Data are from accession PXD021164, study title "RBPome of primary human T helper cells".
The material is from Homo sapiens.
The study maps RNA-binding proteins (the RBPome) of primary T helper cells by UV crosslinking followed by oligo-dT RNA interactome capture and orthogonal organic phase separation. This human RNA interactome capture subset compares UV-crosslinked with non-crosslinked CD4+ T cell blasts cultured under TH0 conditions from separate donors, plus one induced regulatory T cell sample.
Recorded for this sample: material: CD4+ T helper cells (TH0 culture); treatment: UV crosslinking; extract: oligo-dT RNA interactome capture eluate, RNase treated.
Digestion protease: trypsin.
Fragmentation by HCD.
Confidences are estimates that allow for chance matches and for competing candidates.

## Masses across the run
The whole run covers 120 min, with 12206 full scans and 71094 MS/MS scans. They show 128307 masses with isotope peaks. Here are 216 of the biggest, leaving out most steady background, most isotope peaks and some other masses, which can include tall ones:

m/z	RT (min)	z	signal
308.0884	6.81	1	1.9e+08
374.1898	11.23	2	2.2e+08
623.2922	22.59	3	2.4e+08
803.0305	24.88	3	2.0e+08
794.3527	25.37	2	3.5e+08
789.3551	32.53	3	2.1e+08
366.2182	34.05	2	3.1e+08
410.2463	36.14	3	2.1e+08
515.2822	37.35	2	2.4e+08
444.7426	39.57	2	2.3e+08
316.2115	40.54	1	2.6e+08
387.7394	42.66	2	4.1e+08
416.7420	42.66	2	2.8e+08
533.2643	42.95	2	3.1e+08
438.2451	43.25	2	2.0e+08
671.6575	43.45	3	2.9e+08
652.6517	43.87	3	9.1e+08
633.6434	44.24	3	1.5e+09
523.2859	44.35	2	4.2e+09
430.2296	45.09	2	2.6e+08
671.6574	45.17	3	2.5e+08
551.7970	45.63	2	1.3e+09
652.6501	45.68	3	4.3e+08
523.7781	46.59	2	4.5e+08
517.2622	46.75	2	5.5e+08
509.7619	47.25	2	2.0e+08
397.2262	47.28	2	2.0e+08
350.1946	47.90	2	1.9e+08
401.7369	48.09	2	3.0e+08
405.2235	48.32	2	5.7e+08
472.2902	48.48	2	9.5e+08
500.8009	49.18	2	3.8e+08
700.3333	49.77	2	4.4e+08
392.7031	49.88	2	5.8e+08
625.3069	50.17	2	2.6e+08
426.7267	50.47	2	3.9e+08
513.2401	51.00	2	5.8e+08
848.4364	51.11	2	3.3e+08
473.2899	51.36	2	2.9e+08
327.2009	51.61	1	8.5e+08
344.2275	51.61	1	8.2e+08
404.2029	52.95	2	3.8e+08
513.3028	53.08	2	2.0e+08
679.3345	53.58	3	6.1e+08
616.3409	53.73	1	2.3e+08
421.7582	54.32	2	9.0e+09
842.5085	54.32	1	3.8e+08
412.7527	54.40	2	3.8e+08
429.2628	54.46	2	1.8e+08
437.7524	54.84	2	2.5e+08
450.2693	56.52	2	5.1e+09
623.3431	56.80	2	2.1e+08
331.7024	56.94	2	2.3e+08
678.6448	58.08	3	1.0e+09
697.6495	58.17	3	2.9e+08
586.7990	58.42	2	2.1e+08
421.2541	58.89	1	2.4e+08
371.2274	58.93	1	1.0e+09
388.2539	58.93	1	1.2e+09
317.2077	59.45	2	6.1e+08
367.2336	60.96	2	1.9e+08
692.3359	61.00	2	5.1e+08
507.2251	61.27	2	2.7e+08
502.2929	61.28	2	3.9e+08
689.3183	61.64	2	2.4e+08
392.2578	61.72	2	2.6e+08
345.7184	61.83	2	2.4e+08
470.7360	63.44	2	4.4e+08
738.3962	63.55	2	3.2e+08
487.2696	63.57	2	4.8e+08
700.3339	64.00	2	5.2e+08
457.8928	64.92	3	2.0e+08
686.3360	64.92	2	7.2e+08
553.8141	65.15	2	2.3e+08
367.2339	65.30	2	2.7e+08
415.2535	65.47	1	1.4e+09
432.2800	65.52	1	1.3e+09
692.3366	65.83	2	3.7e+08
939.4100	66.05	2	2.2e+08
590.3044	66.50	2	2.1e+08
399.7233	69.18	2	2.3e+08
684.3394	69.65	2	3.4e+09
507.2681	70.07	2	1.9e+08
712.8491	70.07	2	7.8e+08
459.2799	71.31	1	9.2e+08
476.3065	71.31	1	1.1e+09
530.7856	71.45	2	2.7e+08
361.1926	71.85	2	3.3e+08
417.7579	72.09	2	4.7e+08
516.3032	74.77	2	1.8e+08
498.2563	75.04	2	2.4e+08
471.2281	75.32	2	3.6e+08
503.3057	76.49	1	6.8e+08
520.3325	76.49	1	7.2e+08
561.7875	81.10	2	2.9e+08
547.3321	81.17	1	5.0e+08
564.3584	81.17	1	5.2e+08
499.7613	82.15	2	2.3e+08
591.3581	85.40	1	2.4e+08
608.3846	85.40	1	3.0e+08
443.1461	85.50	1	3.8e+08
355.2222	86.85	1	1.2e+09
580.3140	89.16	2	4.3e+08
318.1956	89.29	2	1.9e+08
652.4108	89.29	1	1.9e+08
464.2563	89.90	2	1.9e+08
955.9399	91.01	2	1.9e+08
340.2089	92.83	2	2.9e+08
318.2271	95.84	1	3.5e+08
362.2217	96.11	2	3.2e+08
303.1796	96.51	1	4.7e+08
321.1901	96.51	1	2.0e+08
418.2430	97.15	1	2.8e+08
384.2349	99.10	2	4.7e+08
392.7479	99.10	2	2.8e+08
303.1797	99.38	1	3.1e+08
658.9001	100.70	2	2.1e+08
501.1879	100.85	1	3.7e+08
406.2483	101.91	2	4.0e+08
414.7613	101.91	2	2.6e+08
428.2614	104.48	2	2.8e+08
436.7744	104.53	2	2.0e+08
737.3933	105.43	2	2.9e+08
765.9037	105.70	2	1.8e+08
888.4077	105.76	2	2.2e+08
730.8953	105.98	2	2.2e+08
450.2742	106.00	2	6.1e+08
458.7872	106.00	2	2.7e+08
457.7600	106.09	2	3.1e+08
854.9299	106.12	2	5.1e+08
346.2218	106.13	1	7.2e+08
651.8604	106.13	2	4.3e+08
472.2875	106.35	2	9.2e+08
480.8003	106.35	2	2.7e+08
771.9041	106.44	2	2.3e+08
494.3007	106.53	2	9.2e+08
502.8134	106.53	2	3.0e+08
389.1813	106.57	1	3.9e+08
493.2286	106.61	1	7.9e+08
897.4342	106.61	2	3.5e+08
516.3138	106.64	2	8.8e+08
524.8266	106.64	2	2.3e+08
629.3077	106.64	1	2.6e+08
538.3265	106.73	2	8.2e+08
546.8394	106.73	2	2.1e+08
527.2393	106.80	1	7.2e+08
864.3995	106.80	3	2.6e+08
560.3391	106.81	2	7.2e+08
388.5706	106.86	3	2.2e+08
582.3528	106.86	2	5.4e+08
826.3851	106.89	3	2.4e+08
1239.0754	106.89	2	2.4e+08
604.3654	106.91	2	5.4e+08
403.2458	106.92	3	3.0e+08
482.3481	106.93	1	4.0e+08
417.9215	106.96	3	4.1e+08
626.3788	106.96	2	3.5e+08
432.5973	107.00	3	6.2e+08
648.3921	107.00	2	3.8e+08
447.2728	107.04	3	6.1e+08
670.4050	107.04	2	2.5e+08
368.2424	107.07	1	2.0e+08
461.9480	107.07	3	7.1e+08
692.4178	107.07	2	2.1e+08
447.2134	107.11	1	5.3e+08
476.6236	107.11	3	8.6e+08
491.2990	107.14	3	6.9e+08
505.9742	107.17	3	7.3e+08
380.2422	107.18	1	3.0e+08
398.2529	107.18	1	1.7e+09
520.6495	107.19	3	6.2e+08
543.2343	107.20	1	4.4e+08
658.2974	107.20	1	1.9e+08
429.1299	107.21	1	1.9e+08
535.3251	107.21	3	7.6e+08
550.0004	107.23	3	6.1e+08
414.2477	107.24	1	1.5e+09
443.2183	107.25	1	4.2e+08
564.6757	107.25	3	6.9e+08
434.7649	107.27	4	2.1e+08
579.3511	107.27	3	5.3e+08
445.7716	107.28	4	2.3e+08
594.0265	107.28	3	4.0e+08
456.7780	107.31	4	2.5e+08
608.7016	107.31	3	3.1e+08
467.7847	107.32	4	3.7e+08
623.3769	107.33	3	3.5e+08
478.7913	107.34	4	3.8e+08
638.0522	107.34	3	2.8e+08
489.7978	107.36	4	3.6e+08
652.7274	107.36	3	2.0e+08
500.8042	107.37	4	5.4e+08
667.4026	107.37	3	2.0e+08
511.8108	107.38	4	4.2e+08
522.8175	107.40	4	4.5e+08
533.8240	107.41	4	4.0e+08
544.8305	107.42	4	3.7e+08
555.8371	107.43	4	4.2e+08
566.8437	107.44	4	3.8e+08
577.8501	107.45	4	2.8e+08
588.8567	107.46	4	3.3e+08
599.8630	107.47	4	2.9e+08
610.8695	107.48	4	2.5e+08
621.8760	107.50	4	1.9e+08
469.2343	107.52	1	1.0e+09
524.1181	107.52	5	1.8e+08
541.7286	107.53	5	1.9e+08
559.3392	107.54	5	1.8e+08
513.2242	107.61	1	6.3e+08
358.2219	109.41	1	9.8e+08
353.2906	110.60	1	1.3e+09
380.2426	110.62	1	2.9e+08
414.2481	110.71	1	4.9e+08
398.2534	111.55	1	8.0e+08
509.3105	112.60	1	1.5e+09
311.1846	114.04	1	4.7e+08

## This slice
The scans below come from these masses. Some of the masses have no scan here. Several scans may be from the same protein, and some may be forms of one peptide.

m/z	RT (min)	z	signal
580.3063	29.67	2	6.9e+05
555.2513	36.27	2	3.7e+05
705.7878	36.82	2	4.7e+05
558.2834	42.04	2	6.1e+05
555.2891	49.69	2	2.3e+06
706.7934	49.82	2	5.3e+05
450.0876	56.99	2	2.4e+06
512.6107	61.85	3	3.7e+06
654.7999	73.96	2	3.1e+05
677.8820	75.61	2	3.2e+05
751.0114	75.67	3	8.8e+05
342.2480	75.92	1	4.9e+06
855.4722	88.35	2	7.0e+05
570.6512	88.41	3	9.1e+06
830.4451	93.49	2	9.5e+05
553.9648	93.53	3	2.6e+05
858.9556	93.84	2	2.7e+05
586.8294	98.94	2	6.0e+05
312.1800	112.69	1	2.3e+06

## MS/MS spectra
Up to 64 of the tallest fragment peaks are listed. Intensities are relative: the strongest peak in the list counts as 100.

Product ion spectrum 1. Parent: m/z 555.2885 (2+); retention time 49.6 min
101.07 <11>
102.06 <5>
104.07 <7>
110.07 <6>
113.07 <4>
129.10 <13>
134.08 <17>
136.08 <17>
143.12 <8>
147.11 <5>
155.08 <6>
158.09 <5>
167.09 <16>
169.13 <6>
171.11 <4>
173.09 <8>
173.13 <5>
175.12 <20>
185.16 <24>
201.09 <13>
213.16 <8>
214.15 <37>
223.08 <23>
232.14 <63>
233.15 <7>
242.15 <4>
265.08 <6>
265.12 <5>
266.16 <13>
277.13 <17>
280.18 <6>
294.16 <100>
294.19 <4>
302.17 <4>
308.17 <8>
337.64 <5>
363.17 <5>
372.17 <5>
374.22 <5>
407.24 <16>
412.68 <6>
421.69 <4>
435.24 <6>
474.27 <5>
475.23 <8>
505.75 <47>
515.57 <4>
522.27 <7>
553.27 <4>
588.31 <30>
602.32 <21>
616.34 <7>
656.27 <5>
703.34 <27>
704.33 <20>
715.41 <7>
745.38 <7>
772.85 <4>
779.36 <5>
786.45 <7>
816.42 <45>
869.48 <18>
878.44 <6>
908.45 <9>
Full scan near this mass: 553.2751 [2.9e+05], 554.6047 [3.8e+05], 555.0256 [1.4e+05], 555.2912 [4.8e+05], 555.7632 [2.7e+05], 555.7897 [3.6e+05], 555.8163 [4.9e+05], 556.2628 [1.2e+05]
Plausible peptides:
1) VH[Carbamidomethyl]IDIGADGR [75%]
2) something unlisted [25%]
Explained peaks: 294.16 [b2], 232.14 [y2], 505.75 [y9²⁺], 816.42 [y8], 588.31 [y6], 703.34 [y7], 175.12 [y1], 407.24 [b3], 266.16 [a2], 475.23 [y5], 143.12 [int IG-CO], 308.17 [int H[Carbamidomethyl]I], 522.27 [b4], 280.18 [int H[Carbamidomethyl]I-CO], 878.44 [b8], 110.07 [imm. H], 158.09 [y1-NH3], 242.15 [int IGA], 171.11 [int IG]

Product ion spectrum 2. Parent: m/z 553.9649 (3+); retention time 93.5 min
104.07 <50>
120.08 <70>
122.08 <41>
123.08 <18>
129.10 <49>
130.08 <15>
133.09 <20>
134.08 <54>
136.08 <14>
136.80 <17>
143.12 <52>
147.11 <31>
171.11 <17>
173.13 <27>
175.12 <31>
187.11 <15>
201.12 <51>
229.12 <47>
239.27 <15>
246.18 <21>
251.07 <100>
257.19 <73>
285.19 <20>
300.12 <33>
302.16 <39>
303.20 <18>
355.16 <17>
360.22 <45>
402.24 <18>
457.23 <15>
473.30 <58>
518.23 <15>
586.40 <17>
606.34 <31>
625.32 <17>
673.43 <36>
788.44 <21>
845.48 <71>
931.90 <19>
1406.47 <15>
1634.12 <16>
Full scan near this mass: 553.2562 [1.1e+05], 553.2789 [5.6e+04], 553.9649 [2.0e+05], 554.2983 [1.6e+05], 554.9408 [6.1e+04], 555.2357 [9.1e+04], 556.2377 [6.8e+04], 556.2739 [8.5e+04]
Plausible peptides:
1) VEVETSGIGDSLLNVK [99%]
Explained peaks: 845.48 [y8], 473.30 [y4], 201.12 [a2], 129.10 [y1-H2O], 229.12 [b2], 360.22 [y3], 673.43 [y6], 147.11 [y1], 246.18 [y2], 788.44 [y7], 285.19 [y5-NH3²⁺], 586.40 [y5], 130.08 [y1-NH3], 457.23 [b4]

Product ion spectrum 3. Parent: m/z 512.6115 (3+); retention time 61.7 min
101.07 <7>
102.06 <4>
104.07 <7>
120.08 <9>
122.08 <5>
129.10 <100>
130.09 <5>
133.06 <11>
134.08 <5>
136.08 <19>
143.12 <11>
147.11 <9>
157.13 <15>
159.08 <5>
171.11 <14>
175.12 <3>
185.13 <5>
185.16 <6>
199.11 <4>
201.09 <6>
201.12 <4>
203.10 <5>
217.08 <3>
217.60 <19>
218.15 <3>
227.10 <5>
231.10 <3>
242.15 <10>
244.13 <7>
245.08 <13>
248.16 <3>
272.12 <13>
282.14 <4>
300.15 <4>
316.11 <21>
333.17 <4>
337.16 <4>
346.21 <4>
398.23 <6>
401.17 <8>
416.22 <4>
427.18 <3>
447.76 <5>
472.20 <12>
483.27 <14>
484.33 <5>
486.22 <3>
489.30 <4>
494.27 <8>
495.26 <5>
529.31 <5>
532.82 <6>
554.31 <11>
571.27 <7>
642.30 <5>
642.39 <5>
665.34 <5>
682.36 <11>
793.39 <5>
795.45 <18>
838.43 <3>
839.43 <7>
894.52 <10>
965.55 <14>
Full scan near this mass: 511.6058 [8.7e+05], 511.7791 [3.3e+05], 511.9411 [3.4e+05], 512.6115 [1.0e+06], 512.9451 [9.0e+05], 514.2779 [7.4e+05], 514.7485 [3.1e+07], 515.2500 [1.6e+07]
Plausible peptides:
1) [Carbamidomethyl]-VDEAVAVLQAHQAK [60%]
2) VD[Carbamidomethyl]EAVAVLQAHQAK [15%]
3) something unlisted [25%]
Same sequence; the site is what is uncertain.
Explained peaks (top candidate): 129.10 [a1], 316.11 [int DEA], 795.45 [y7], 965.55 [y9], 171.11 [int AV], 483.27 [y4], 272.12 [b2], 245.08 [int DE], 472.20 [b4], 554.31 [y5], 682.36 [y6], 143.12 [int AV-CO], 894.52 [y8], 242.15 [int LQ], 147.11 [y1], 401.17 [b3], 571.27 [b5], 101.07 [imm. Q], 244.13 [a2], 398.23 [y7²⁺], 532.82 [y10²⁺], 201.09 [int EA], 665.34 [y6-NH3], 447.76 [y8²⁺], 130.09 [y1-NH3], 642.30 [b6], 346.21 [y3], 300.15 [int EAV], 282.14 [int EAV-H2O], 337.16 [int QAH], 102.06 [imm. E], 201.12 [y2-NH3], 333.17 [y6-NH3²⁺], 218.15 [y2], 217.08 [int DE-CO]

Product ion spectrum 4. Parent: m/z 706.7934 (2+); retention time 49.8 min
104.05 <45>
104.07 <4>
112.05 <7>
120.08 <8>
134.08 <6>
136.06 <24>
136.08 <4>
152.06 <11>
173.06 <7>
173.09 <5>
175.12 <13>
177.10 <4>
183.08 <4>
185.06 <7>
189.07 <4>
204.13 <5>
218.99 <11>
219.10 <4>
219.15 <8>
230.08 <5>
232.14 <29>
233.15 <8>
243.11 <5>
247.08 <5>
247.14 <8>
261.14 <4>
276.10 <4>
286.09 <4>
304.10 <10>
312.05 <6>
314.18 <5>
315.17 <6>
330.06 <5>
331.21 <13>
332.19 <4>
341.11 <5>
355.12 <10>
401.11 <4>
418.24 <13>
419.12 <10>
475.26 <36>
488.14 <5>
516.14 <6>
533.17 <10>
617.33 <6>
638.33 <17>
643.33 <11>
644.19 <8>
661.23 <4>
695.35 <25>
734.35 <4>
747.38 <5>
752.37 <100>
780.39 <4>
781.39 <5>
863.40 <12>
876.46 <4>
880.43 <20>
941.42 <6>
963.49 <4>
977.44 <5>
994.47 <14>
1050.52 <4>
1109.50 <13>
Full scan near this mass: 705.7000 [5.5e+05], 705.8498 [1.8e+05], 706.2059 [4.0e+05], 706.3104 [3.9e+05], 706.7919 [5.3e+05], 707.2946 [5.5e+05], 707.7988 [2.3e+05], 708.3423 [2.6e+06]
Plausible peptides:
1) DGMDNQGGYGSVGR [99%]
Explained peaks: 752.37 [y8], 104.05 [imm. M], 475.26 [y5], 232.14 [y2], 695.35 [y7], 880.43 [y9], 638.33 [y6], 994.47 [y10], 175.12 [y1], 331.21 [y3], 418.24 [y4], 1109.50 [y11], 863.40 [y9-NH3], 304.10 [b3], 533.17 [b5], 419.12 [b4], 644.19 [b6-NH3], 173.06 [b2], 516.14 [b5-NH3], 247.08 [int MD], 230.08 [int DN], 243.11 [int NQ], 977.44 [y10-NH3], 314.18 [y3-NH3], 136.08 [imm. Y], 401.11 [b4-H2O], 189.07 [int GM], 734.35 [y8-H2O], 661.23 [b6], 276.10 [a3], 286.09 [b3-H2O]

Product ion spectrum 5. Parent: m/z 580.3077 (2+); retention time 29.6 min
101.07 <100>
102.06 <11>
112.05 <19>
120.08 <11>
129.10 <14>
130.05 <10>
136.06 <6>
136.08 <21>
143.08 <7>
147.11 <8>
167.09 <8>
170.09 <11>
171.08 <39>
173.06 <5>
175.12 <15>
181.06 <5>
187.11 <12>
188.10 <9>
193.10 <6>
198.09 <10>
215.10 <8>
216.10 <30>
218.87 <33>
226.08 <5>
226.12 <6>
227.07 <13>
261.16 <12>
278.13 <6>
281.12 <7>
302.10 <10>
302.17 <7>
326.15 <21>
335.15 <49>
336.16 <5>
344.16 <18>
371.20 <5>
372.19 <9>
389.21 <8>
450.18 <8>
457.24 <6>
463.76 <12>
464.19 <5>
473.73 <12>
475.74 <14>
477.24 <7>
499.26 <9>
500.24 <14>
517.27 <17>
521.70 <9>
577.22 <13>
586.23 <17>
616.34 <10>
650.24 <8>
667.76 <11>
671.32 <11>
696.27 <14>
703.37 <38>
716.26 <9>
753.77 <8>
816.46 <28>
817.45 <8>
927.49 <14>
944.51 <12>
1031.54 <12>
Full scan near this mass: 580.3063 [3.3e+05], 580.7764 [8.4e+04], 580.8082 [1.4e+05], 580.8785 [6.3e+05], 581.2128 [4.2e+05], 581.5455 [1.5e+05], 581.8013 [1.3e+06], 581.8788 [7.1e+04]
Plausible peptides:
1) [Carbamidomethyl]-ASQLSVQQNK [85%]
2) something unlisted [15%]
Explained peaks: 101.07 [a1], 703.37 [y6], 216.10 [b2], 816.46 [y7], 326.15 [b3-H2O], 344.16 [b3], 517.27 [y4], 129.10 [y1-H2O], 927.49 [y8-NH3], 500.24 [y4-NH3], 944.51 [y8], 1031.54 [y9], 463.76 [y8-H2O²⁺], 261.16 [y2], 187.11 [int SV], 616.34 [y5], 198.09 [b2-H2O], 499.26 [y4-H2O], 188.10 [a2], 372.19 [y3-NH3], 147.11 [y1], 389.21 [y3], 457.24 [b4], 371.20 [y3-H2O]

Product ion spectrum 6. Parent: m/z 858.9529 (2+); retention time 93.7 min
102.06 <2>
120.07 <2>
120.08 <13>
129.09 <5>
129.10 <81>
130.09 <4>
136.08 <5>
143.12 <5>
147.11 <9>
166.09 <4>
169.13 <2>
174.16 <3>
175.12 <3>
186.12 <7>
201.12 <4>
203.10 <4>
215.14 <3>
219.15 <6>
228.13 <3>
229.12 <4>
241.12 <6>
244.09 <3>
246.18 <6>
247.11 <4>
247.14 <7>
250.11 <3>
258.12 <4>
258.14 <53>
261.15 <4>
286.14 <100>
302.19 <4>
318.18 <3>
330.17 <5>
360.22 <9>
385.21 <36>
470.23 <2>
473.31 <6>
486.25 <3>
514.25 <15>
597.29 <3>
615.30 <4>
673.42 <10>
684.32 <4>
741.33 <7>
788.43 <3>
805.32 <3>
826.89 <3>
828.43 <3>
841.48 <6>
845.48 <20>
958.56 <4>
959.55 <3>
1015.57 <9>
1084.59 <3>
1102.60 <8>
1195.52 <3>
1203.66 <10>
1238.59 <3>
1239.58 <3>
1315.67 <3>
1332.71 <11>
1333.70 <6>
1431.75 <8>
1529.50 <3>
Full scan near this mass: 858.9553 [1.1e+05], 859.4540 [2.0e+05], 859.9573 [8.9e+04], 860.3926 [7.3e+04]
Against scan 2, the neutral mass is about 57.02 Da heavier. The peaks in common include that scan's y1, y2, y3, y4, y6 and y8. Moved by the same mass: that scan's b2 to 286.14, b4 to 514.25.
Plausible peptides:
1) [Carbamidomethyl]-VEVETSGIGDSLLNVK [65%]
2) VE[Carbamidomethyl]VETSGIGDSLLNVK [10%]
3) something unlisted [25%]
Same sequence; the site is what is uncertain.
Explained peaks (top candidate): 286.14 [b2], 129.10 [a1], 258.14 [a2], 385.21 [b3], 845.48 [y8], 514.25 [b4], 1332.71 [y13], 1203.66 [y12], 673.42 [y6], 147.11 [y1], 360.22 [y3], 1015.57 [y10], 1102.60 [y11], 1431.75 [y14], 741.33 [b7-H2O], 473.31 [y4], 246.18 [y2], 330.17 [int VET], 130.09 [y1-NH3], 958.56 [y9], 684.32 [b6-H2O], 201.12 [int SL], 229.12 [int EV], 615.30 [b5], 1315.67 [y13-NH3], 228.13 [int LN], 597.29 [b5-H2O], 828.43 [y8-NH3], 1084.59 [y11-H2O], 102.06 [imm. E]

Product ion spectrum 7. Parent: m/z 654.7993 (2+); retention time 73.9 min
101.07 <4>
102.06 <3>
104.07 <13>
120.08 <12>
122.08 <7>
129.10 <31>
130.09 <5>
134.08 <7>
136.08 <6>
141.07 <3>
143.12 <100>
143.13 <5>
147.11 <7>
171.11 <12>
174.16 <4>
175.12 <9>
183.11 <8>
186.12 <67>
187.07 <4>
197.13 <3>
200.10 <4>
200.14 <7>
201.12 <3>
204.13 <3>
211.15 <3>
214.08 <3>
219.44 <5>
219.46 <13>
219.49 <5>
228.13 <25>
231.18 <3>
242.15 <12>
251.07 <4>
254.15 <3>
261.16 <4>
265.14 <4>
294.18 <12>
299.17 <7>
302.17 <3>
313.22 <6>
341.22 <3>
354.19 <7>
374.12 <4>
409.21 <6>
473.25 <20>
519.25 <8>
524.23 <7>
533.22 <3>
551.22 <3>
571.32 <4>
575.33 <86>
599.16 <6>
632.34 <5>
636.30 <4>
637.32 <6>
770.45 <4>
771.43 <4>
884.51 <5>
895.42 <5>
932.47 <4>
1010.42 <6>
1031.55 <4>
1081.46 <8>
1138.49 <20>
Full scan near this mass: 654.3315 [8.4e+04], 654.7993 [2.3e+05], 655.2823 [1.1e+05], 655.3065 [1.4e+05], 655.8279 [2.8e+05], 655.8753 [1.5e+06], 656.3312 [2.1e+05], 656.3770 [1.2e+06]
Plausible peptides:
1) [Carbamidomethyl]-IGADEEIDDFK [85%]
2) something unlisted [15%]
Explained peaks: 143.12 [a1], 129.10 [y1-H2O], 228.13 [b2], 1138.49 [y10], 120.08 [imm. F], 294.18 [y2], 171.11 [b1], 1081.46 [y9], 147.11 [y1], 200.14 [a2], 299.17 [b3], 524.23 [y4], 1010.42 [y8], 409.21 [y3], 637.32 [y5], 895.42 [y7], 130.09 [y1-NH3], 102.06 [imm. E]

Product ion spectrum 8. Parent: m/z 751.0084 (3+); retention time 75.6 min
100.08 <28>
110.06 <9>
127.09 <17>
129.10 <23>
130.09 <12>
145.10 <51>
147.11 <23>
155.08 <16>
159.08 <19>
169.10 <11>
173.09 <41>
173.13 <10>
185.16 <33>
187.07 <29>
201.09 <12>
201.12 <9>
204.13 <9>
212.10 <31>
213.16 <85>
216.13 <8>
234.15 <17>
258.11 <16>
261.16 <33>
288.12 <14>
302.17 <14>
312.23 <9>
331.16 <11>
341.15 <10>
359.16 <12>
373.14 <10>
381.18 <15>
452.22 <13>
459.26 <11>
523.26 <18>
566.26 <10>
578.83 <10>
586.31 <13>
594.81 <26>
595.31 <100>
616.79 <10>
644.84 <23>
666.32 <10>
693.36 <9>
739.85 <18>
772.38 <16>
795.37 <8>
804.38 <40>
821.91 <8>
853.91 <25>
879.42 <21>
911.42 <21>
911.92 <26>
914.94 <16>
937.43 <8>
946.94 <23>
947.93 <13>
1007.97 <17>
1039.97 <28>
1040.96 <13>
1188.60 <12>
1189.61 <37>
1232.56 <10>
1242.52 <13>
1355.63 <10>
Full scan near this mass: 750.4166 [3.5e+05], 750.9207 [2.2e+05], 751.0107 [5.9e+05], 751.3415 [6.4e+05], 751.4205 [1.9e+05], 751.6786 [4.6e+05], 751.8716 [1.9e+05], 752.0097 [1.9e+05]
Plausible peptides:
1) ATGEADVEFVTH[Carbamidomethyl]EDAVAAM[Oxidation]SK [90%]
Explained peaks: 145.10 [a2], 173.09 [b2], 804.38 [y14²⁺], 212.10 [b3-H2O], 1039.97 [y19²⁺], 911.92 [y16²⁺ iso1], 853.91 [y15²⁺], 147.11 [y1], 946.94 [y17²⁺], 129.10 [y1-H2O], 879.42 [y16-CH4SO²⁺], 911.42 [y16²⁺], 523.26 [y5], 739.85 [y13²⁺], 234.15 [y2], 1007.97 [y19-CH4SO²⁺], 155.08 [b2-H2O], 914.94 [y17-CH4SO²⁺], 258.11 [int GEA], 772.38 [y14-CH4SO²⁺], 381.18 [y3], 288.12 [int TGE], 452.22 [y4], 359.16 [b4], 130.09 [y1-NH3], 459.26 [y5-CH4SO], 331.16 [a4], 616.79 [y11²⁺], 666.32 [y12²⁺], 341.15 [b4-H2O], 566.26 [y10²⁺], 1232.56 [y11], 373.14 [int GEAD], 693.36 [y7], 821.91 [y15-CH4SO²⁺], 216.13 [y2-H2O], 937.43 [y9], 795.37 [y14-H2O²⁺]

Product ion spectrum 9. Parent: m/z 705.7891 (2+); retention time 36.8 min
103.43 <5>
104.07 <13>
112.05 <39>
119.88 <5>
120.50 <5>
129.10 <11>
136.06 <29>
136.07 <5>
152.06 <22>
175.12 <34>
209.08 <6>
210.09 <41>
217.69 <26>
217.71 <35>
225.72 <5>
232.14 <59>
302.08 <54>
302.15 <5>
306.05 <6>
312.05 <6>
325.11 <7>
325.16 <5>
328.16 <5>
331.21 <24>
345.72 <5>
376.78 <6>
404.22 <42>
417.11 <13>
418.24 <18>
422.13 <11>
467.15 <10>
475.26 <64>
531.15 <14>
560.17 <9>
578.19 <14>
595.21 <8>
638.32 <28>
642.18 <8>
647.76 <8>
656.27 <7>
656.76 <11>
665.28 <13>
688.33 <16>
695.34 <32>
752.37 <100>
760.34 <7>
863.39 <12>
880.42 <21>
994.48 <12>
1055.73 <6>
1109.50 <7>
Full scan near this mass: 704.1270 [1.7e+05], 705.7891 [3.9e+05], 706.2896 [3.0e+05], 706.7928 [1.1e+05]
Compared with scan 4, this peptide measures about 2.01 Da lighter. The peaks in common include that scan's y4, y5, y6, y7, y8, y9, y10 and y11. Moved by the same mass: that scan's b3 to 302.08, b4 to 417.11, b5 to 531.15.
Plausible peptides:
1) D[Dehydrated]GM[Oxidation]DNQGGYGSVGR [85%]
2) something unlisted [15%]
Explained peaks: 752.37 [y8], 475.26 [y5], 232.14 [y2], 302.08 [b3], 175.12 [y1], 695.34 [y7], 638.32 [y6], 331.21 [y3], 880.42 [y9], 418.24 [y4], 531.15 [b5], 417.11 [b4], 863.39 [y9-NH3], 994.48 [y10], 467.15 [b5-CH4SO], 595.21 [b6-CH4SO], 642.18 [b6-NH3], 1109.50 [y11], 136.07 [imm. Y]

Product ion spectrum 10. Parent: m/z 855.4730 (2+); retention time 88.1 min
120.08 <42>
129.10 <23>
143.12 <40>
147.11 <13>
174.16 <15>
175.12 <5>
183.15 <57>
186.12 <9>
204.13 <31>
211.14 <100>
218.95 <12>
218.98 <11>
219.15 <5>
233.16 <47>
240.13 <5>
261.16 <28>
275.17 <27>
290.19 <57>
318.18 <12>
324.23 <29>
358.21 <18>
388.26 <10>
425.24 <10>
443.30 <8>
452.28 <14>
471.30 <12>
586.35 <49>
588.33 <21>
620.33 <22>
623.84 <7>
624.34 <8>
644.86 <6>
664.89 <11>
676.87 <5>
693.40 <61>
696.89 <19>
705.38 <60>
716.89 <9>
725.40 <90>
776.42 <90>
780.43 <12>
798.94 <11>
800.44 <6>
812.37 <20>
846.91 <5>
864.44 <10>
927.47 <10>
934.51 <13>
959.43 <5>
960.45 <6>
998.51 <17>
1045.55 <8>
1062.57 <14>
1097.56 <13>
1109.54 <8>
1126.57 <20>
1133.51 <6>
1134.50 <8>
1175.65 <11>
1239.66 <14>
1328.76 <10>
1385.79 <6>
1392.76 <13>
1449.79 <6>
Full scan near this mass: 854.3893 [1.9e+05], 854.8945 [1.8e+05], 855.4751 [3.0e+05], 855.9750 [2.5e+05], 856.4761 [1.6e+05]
Plausible peptides:
1) LFPLIQAM[Oxidation]H[Carbamidomethyl]PTLAGK [75%]
2) something unlisted [25%]
Explained peaks: 725.40 [y13²⁺], 693.40 [y13-CH4SO²⁺], 586.35 [y6], 233.16 [a2], 120.08 [imm. F], 204.13 [y2], 324.23 [int PLI], 261.16 [b2], 275.17 [y3], 129.10 [y1-H2O], 620.33 [y11²⁺], 588.33 [y11-CH4SO²⁺], 1126.57 [y10], 358.21 [b3], 998.51 [y9], 1062.57 [y10-CH4SO], 1239.66 [y11], 147.11 [y1], 934.51 [y9-CH4SO], 471.30 [b4], 780.43 [y7], 1175.65 [y11-CH4SO], 798.94 [y14²⁺], 927.47 [y8], 388.26 [y4], 186.12 [y2-H2O], 716.89 [y13-NH3²⁺], 443.30 [a4], 1109.54 [y10-NH3], 1449.79 [y13], 1385.79 [y13-CH4SO], 676.87 [y12²⁺]

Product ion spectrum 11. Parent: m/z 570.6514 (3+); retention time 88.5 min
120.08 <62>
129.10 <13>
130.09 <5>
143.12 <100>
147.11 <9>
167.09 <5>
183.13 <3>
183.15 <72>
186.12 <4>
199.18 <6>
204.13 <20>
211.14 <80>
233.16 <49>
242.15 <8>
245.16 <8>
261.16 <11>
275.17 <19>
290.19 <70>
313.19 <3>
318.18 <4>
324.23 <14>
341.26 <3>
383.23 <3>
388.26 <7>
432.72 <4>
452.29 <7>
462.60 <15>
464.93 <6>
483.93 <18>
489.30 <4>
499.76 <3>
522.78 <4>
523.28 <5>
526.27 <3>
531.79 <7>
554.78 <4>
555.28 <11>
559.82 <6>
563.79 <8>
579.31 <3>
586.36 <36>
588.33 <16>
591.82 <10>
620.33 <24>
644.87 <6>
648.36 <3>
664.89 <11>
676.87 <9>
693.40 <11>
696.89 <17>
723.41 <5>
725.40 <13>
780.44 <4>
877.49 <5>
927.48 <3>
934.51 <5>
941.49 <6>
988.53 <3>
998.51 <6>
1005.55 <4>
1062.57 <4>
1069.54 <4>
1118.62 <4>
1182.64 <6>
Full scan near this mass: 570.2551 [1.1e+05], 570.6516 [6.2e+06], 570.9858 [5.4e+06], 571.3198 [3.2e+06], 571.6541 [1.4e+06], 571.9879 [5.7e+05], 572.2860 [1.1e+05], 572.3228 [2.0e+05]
Plausible peptides:
1) LFPLIQAM[Oxidation]H[Carbamidomethyl]PTLAGK [90%]
Explained peaks: 120.08 [imm. F], 233.16 [a2], 586.36 [y6], 620.33 [y11²⁺], 204.13 [y2], 275.17 [y3], 483.93 [y13³⁺], 588.33 [y11-CH4SO²⁺], 324.23 [int PLI], 725.40 [y13²⁺], 129.10 [y1-H2O], 261.16 [b2], 555.28 [y10-NH3²⁺], 693.40 [y13-CH4SO²⁺], 676.87 [y12²⁺], 147.11 [y1], 242.15 [int LAG], 563.79 [y10²⁺], 531.79 [y10-CH4SO²⁺], 388.26 [y4], 452.29 [int PLIQ], 998.51 [y9], 130.09 [y1-NH3], 934.51 [y9-CH4SO], 780.44 [y7], 1062.57 [y10-CH4SO], 186.12 [y2-H2O], 489.30 [y5], 554.78 [y10-H2O²⁺], 927.48 [y8], 499.76 [y9²⁺], 383.23 [int PTLA], 313.19 [int IQA]

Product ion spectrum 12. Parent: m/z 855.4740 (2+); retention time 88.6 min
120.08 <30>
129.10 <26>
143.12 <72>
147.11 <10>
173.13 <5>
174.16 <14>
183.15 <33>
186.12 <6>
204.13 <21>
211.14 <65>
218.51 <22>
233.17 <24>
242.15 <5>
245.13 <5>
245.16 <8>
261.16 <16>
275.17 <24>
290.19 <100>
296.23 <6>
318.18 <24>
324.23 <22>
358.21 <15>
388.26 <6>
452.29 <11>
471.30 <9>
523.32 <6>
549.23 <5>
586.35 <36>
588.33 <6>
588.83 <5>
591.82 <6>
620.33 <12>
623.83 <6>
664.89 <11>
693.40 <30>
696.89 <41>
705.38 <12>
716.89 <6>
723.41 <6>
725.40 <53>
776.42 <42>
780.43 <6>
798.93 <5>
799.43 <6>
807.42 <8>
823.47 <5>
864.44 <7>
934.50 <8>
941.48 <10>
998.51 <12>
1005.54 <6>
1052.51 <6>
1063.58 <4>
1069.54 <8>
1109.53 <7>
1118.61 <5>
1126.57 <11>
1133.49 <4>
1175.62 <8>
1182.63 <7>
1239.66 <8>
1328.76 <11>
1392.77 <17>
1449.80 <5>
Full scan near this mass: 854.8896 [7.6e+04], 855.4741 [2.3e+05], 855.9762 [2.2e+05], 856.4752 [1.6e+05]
Plausible peptides: no confident match

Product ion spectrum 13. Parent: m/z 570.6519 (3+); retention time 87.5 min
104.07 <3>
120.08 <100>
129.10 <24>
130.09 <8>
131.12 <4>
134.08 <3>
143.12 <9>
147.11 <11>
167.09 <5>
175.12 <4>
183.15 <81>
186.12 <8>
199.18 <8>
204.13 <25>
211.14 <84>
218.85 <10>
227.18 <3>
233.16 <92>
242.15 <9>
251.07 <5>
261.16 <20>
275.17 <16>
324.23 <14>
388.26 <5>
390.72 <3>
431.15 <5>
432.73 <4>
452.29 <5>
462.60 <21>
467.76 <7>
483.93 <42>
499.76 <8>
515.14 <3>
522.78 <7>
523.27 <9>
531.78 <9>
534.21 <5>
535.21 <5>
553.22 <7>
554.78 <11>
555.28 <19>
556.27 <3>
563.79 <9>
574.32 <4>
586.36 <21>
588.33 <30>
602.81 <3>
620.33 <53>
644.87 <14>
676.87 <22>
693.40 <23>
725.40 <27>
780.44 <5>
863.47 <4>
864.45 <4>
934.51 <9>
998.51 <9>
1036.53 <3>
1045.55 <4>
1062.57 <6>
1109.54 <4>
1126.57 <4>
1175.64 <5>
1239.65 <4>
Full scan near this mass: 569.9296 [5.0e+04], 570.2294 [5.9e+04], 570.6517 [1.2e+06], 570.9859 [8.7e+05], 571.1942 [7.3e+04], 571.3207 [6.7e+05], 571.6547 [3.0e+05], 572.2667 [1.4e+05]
The same precursor as scan 11. The peaks in common include that scan's y7, y9, y9²⁺, y10²⁺, y11²⁺, y12²⁺, y13²⁺ and y13³⁺.
Plausible peptides:
1) LFPLIQAM[Oxidation]H[Carbamidomethyl]PTLAGK [90%]
Explained peaks: 120.08 [imm. F], 233.16 [a2], 211.14 [int PL], 183.15 [int PL-CO], 620.33 [y11²⁺], 483.93 [y13³⁺], 588.33 [y11-CH4SO²⁺], 725.40 [y13²⁺], 204.13 [y2], 129.10 [y1-H2O], 693.40 [y13-CH4SO²⁺], 676.87 [y12²⁺], 586.36 [y6], 261.16 [b2], 555.28 [y10-NH3²⁺], 275.17 [y3], 644.87 [y12-CH4SO²⁺], 324.23 [int PLI], 147.11 [y1], 554.78 [y10-H2O²⁺], 934.51 [y9-CH4SO], 998.51 [y9], 242.15 [int IQ], 563.79 [y10²⁺], 499.76 [y9²⁺], 130.09 [y1-NH3], 199.18 [int LI-CO], 186.12 [y2-H2O], 467.76 [y9-CH4SO²⁺], 1062.57 [y10-CH4SO], 452.29 [int PLIQ], 780.44 [y7], 388.26 [y4], 1239.65 [y11], 1126.57 [y10], 1109.54 [y10-NH3], 863.47 [y8-CH4SO], 227.18 [int LI], 390.72 [y7²⁺], 602.81 [b10-NH3²⁺]

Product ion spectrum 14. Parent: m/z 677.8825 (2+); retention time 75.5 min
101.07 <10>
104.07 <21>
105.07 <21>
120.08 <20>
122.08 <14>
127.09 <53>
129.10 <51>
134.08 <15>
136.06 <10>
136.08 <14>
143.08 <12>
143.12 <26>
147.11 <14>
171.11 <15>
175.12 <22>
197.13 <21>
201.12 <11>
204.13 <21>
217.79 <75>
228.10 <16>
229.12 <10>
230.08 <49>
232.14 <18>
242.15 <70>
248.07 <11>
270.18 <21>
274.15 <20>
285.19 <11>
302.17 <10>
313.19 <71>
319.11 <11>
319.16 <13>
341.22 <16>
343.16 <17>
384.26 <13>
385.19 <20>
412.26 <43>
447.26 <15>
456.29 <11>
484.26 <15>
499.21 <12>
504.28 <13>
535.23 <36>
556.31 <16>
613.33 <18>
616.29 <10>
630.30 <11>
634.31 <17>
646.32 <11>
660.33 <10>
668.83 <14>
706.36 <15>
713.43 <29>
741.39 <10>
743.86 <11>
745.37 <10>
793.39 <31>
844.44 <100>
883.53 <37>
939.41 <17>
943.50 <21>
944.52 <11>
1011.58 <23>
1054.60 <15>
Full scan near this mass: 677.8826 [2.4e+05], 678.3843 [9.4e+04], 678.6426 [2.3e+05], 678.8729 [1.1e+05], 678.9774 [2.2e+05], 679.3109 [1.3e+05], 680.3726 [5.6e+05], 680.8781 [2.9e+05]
Plausible peptides:
1) AAVAVVPLVSED[Carbamidomethyl]K [70%]
2) something unlisted [30%]
Explained peaks: 844.44 [y7], 313.19 [b4], 242.15 [b3], 129.10 [y1-H2O], 412.26 [b5], 535.23 [y4], 943.50 [y8], 270.18 [int VAV], 634.31 [y5], 341.22 [int AVAV], 147.11 [y1], 384.26 [a5], 319.16 [y2], 143.08 [b2], 285.19 [a4], 616.29 [y5-H2O]

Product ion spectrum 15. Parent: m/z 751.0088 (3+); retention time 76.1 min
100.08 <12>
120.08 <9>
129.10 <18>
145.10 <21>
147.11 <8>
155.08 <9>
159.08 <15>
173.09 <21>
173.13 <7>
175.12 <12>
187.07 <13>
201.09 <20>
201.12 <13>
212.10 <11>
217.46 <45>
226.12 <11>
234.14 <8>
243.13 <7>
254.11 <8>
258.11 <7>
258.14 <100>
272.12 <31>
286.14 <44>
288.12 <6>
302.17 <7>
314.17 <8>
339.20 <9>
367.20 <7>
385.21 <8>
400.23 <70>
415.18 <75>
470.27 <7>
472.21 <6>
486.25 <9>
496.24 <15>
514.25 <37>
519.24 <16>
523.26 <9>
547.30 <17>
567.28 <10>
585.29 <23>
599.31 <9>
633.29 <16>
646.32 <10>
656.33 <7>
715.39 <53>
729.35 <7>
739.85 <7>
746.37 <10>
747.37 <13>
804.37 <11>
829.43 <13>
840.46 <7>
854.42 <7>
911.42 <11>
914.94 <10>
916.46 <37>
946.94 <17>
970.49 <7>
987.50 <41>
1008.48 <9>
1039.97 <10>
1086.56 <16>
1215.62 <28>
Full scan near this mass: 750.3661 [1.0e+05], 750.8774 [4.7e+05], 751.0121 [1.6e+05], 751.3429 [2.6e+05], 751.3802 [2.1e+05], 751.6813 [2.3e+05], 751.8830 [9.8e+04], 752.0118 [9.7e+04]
Plausible peptides:
1) ATGEADVEFVTH[Carbamidomethyl]EDAVAAM[Oxidation]SK [25%]
2) ATGEADVEFVTHE[Carbamidomethyl]DAVAAM[Oxidation]SK [5%]
3) ATGEADVEFVTHED[Carbamidomethyl]AVAAM[Oxidation]SK [5%]
4) something unlisted [65%]
Same sequence; the site is what is uncertain.
Explained peaks (top candidate): 145.10 [a2], 173.09 [b2], 129.10 [y1-H2O], 946.94 [y17²⁺], 212.10 [b3-H2O], 804.37 [y14²⁺], 911.42 [y16²⁺], 914.94 [y17-CH4SO²⁺], 1039.97 [y19²⁺], 155.08 [b2-H2O], 120.08 [imm. F], 523.26 [y5], 234.14 [y2], 147.11 [y1], 739.85 [y13²⁺]

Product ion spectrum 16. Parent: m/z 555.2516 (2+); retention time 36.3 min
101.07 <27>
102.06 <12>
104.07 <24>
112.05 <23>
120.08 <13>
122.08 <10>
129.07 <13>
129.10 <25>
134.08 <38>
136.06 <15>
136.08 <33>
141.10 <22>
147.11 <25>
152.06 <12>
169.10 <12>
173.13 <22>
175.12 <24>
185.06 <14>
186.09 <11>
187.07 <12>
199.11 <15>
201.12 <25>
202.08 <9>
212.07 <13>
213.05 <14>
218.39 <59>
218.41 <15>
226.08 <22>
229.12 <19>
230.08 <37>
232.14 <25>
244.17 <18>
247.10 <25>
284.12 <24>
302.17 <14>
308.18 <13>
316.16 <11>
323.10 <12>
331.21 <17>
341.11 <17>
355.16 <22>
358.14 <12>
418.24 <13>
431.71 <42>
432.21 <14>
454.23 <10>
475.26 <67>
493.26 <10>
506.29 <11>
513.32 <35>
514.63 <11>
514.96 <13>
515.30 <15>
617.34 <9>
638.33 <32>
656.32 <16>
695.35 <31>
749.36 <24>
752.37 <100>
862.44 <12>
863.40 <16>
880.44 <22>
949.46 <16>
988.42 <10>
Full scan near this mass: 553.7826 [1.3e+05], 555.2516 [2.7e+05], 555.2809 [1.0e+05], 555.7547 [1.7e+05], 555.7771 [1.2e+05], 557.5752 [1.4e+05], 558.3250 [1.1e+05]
Compared with scan 4, this peptide measures about 303.08 Da lighter. Shared peaks include that scan's y2, y3, y4, y5, y6, y7, y8 and y9. Shifted by that mass: that scan's b5 to 230.08 (b2 here), b6 to 358.14 (b3 here).
Plausible peptides:
1) DNQGGYGSVGR [99%]
Explained peaks: 752.37 [y8], 475.26 [y5], 431.71 [y9-H2O²⁺], 230.08 [b2], 136.08 [imm. Y], 638.33 [y6], 695.35 [y7], 101.07 [imm. Q], 232.14 [y2], 175.12 [y1], 880.44 [y9], 341.11 [b3-NH3], 331.21 [y3], 863.40 [y9-NH3], 213.05 [b2-NH3], 432.21 [y9-NH3²⁺], 212.07 [b2-H2O], 418.24 [y4], 358.14 [b3], 202.08 [a2]

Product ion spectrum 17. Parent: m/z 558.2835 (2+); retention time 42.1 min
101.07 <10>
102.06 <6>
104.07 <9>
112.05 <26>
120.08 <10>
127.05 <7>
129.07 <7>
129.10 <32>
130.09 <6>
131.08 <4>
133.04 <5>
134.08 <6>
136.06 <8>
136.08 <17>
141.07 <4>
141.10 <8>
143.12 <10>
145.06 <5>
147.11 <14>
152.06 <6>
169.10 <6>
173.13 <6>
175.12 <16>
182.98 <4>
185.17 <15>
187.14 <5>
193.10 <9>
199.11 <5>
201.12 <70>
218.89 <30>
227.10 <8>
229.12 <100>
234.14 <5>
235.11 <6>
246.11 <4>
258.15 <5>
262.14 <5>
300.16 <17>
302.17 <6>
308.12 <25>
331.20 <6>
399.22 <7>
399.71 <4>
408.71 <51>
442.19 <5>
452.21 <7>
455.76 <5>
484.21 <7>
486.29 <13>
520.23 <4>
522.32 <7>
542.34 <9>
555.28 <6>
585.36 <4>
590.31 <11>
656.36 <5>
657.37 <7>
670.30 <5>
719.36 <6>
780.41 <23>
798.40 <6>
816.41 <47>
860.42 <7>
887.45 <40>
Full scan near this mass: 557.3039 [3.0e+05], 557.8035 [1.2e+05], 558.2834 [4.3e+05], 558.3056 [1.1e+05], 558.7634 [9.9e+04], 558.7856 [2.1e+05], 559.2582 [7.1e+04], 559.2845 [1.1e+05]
Plausible peptides:
1) VEAPETNIDK [99%]
Explained peaks: 229.12 [b2], 201.12 [a2], 408.71 [y7²⁺], 816.41 [y7], 887.45 [y8], 129.10 [y1-H2O], 300.16 [b3], 147.11 [y1], 590.31 [y5], 141.10 [int AP-CO], 227.10 [int PE], 102.06 [imm. E], 169.10 [int AP], 130.09 [y1-NH3], 719.36 [y6], 555.28 [int PETNI], 798.40 [y7-H2O], 262.14 [y2], 199.11 [int PE-CO], 442.19 [int PETN], 670.30 [int PETNID], 399.71 [y7-H2O²⁺]

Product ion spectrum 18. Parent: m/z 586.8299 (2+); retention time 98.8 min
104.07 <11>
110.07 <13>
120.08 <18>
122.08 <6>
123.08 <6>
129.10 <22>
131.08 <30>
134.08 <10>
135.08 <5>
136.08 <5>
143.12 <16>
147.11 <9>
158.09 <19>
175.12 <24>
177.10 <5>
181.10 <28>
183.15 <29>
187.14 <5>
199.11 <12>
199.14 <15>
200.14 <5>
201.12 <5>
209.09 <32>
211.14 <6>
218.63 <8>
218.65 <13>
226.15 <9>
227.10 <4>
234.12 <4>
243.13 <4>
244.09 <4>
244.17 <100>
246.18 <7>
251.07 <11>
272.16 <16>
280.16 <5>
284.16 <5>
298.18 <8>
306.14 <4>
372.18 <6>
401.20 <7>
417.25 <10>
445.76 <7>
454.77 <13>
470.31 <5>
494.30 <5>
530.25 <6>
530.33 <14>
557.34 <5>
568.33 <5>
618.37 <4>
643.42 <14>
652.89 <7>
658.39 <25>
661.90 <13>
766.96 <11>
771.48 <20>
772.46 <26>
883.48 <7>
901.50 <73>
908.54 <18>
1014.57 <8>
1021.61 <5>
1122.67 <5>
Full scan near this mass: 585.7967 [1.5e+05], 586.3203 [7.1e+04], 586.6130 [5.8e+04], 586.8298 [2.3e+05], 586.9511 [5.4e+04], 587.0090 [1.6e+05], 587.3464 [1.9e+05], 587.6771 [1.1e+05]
Plausible peptides:
1) [Carbamidomethyl]-TLEEILLER [75%]
2) something unlisted [25%]
Explained peaks: 244.17 [a2], 901.50 [y7], 131.08 [a1], 772.46 [y6], 175.12 [y1], 158.09 [y1-NH3], 272.16 [b2], 643.42 [y5], 530.33 [y4], 417.25 [y3], 1014.57 [y8], 883.48 [y7-H2O], 401.20 [b3], 372.18 [int LEE], 530.25 [b4], 243.13 [int LE]

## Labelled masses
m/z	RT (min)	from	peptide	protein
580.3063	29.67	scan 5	[Carbamidomethyl]-ASQLSVQQNK	ZC3H11A (or a close relative)
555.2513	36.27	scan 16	DNQGGYGSVGR	HNRNPH3
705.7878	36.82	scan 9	D[Dehydrated]GM[Oxidation]DNQGGYGSVGR	HNRNPH3
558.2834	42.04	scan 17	VEAPETNIDK	ZC3H11A
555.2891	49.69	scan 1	VH[Carbamidomethyl]IDIGADGR (uncertain)	HNRNPH3, if the peptide is right
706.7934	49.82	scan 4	DGMDNQGGYGSVGR	HNRNPH3
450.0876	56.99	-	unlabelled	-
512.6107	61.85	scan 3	[Carbamidomethyl]-VDEAVAVLQAHQAK (uncertain)	PABPC1 (or a close relative), if the peptide is right
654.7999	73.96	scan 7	[Carbamidomethyl]-IGADEEIDDFK	PPIL4
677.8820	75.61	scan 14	AAVAVVPLVSED[Carbamidomethyl]K (uncertain)	ZC3H11A, if the peptide is right
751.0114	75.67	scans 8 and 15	ATGEADVEFVTH[Carbamidomethyl]EDAVAAM[Oxidation]SK	HNRNPH3
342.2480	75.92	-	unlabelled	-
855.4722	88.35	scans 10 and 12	LFPLIQAM[Oxidation]H[Carbamidomethyl]PTLAGK (uncertain)	PABPC1 (or a close relative), if the peptide is right
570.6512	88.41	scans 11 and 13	LFPLIQAM[Oxidation]H[Carbamidomethyl]PTLAGK	PABPC1 (or a close relative)
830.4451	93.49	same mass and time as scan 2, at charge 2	VEVETSGIGDSLLNVK	ZC3H11A
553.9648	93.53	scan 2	VEVETSGIGDSLLNVK	ZC3H11A
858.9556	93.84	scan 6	[Carbamidomethyl]-VEVETSGIGDSLLNVK (uncertain)	ZC3H11A, if the peptide is right
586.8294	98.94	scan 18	[Carbamidomethyl]-TLEEILLER (uncertain)	ZC3H11A, if the peptide is right
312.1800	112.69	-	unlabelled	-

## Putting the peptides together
- Scans 2, 5 and 17: 3 peptides of Zinc finger CCCH domain-containing protein 11A (ZC3H11A, O75152). These scans cover residues 115-124, 311-320 and 620-635 of its 810 residues. 1 of the peptides could also come from a close relative. Scans 6, 14 and 18 may belong here too.
- Scans 4, 8, 9 and 16: 3 peptides of Heterogeneous nuclear ribonucleoprotein H3 (HNRNPH3, P31942). These scans cover residues 233-253 and 288-301 of its 346 residues. Scans 1 and 15 may belong here too.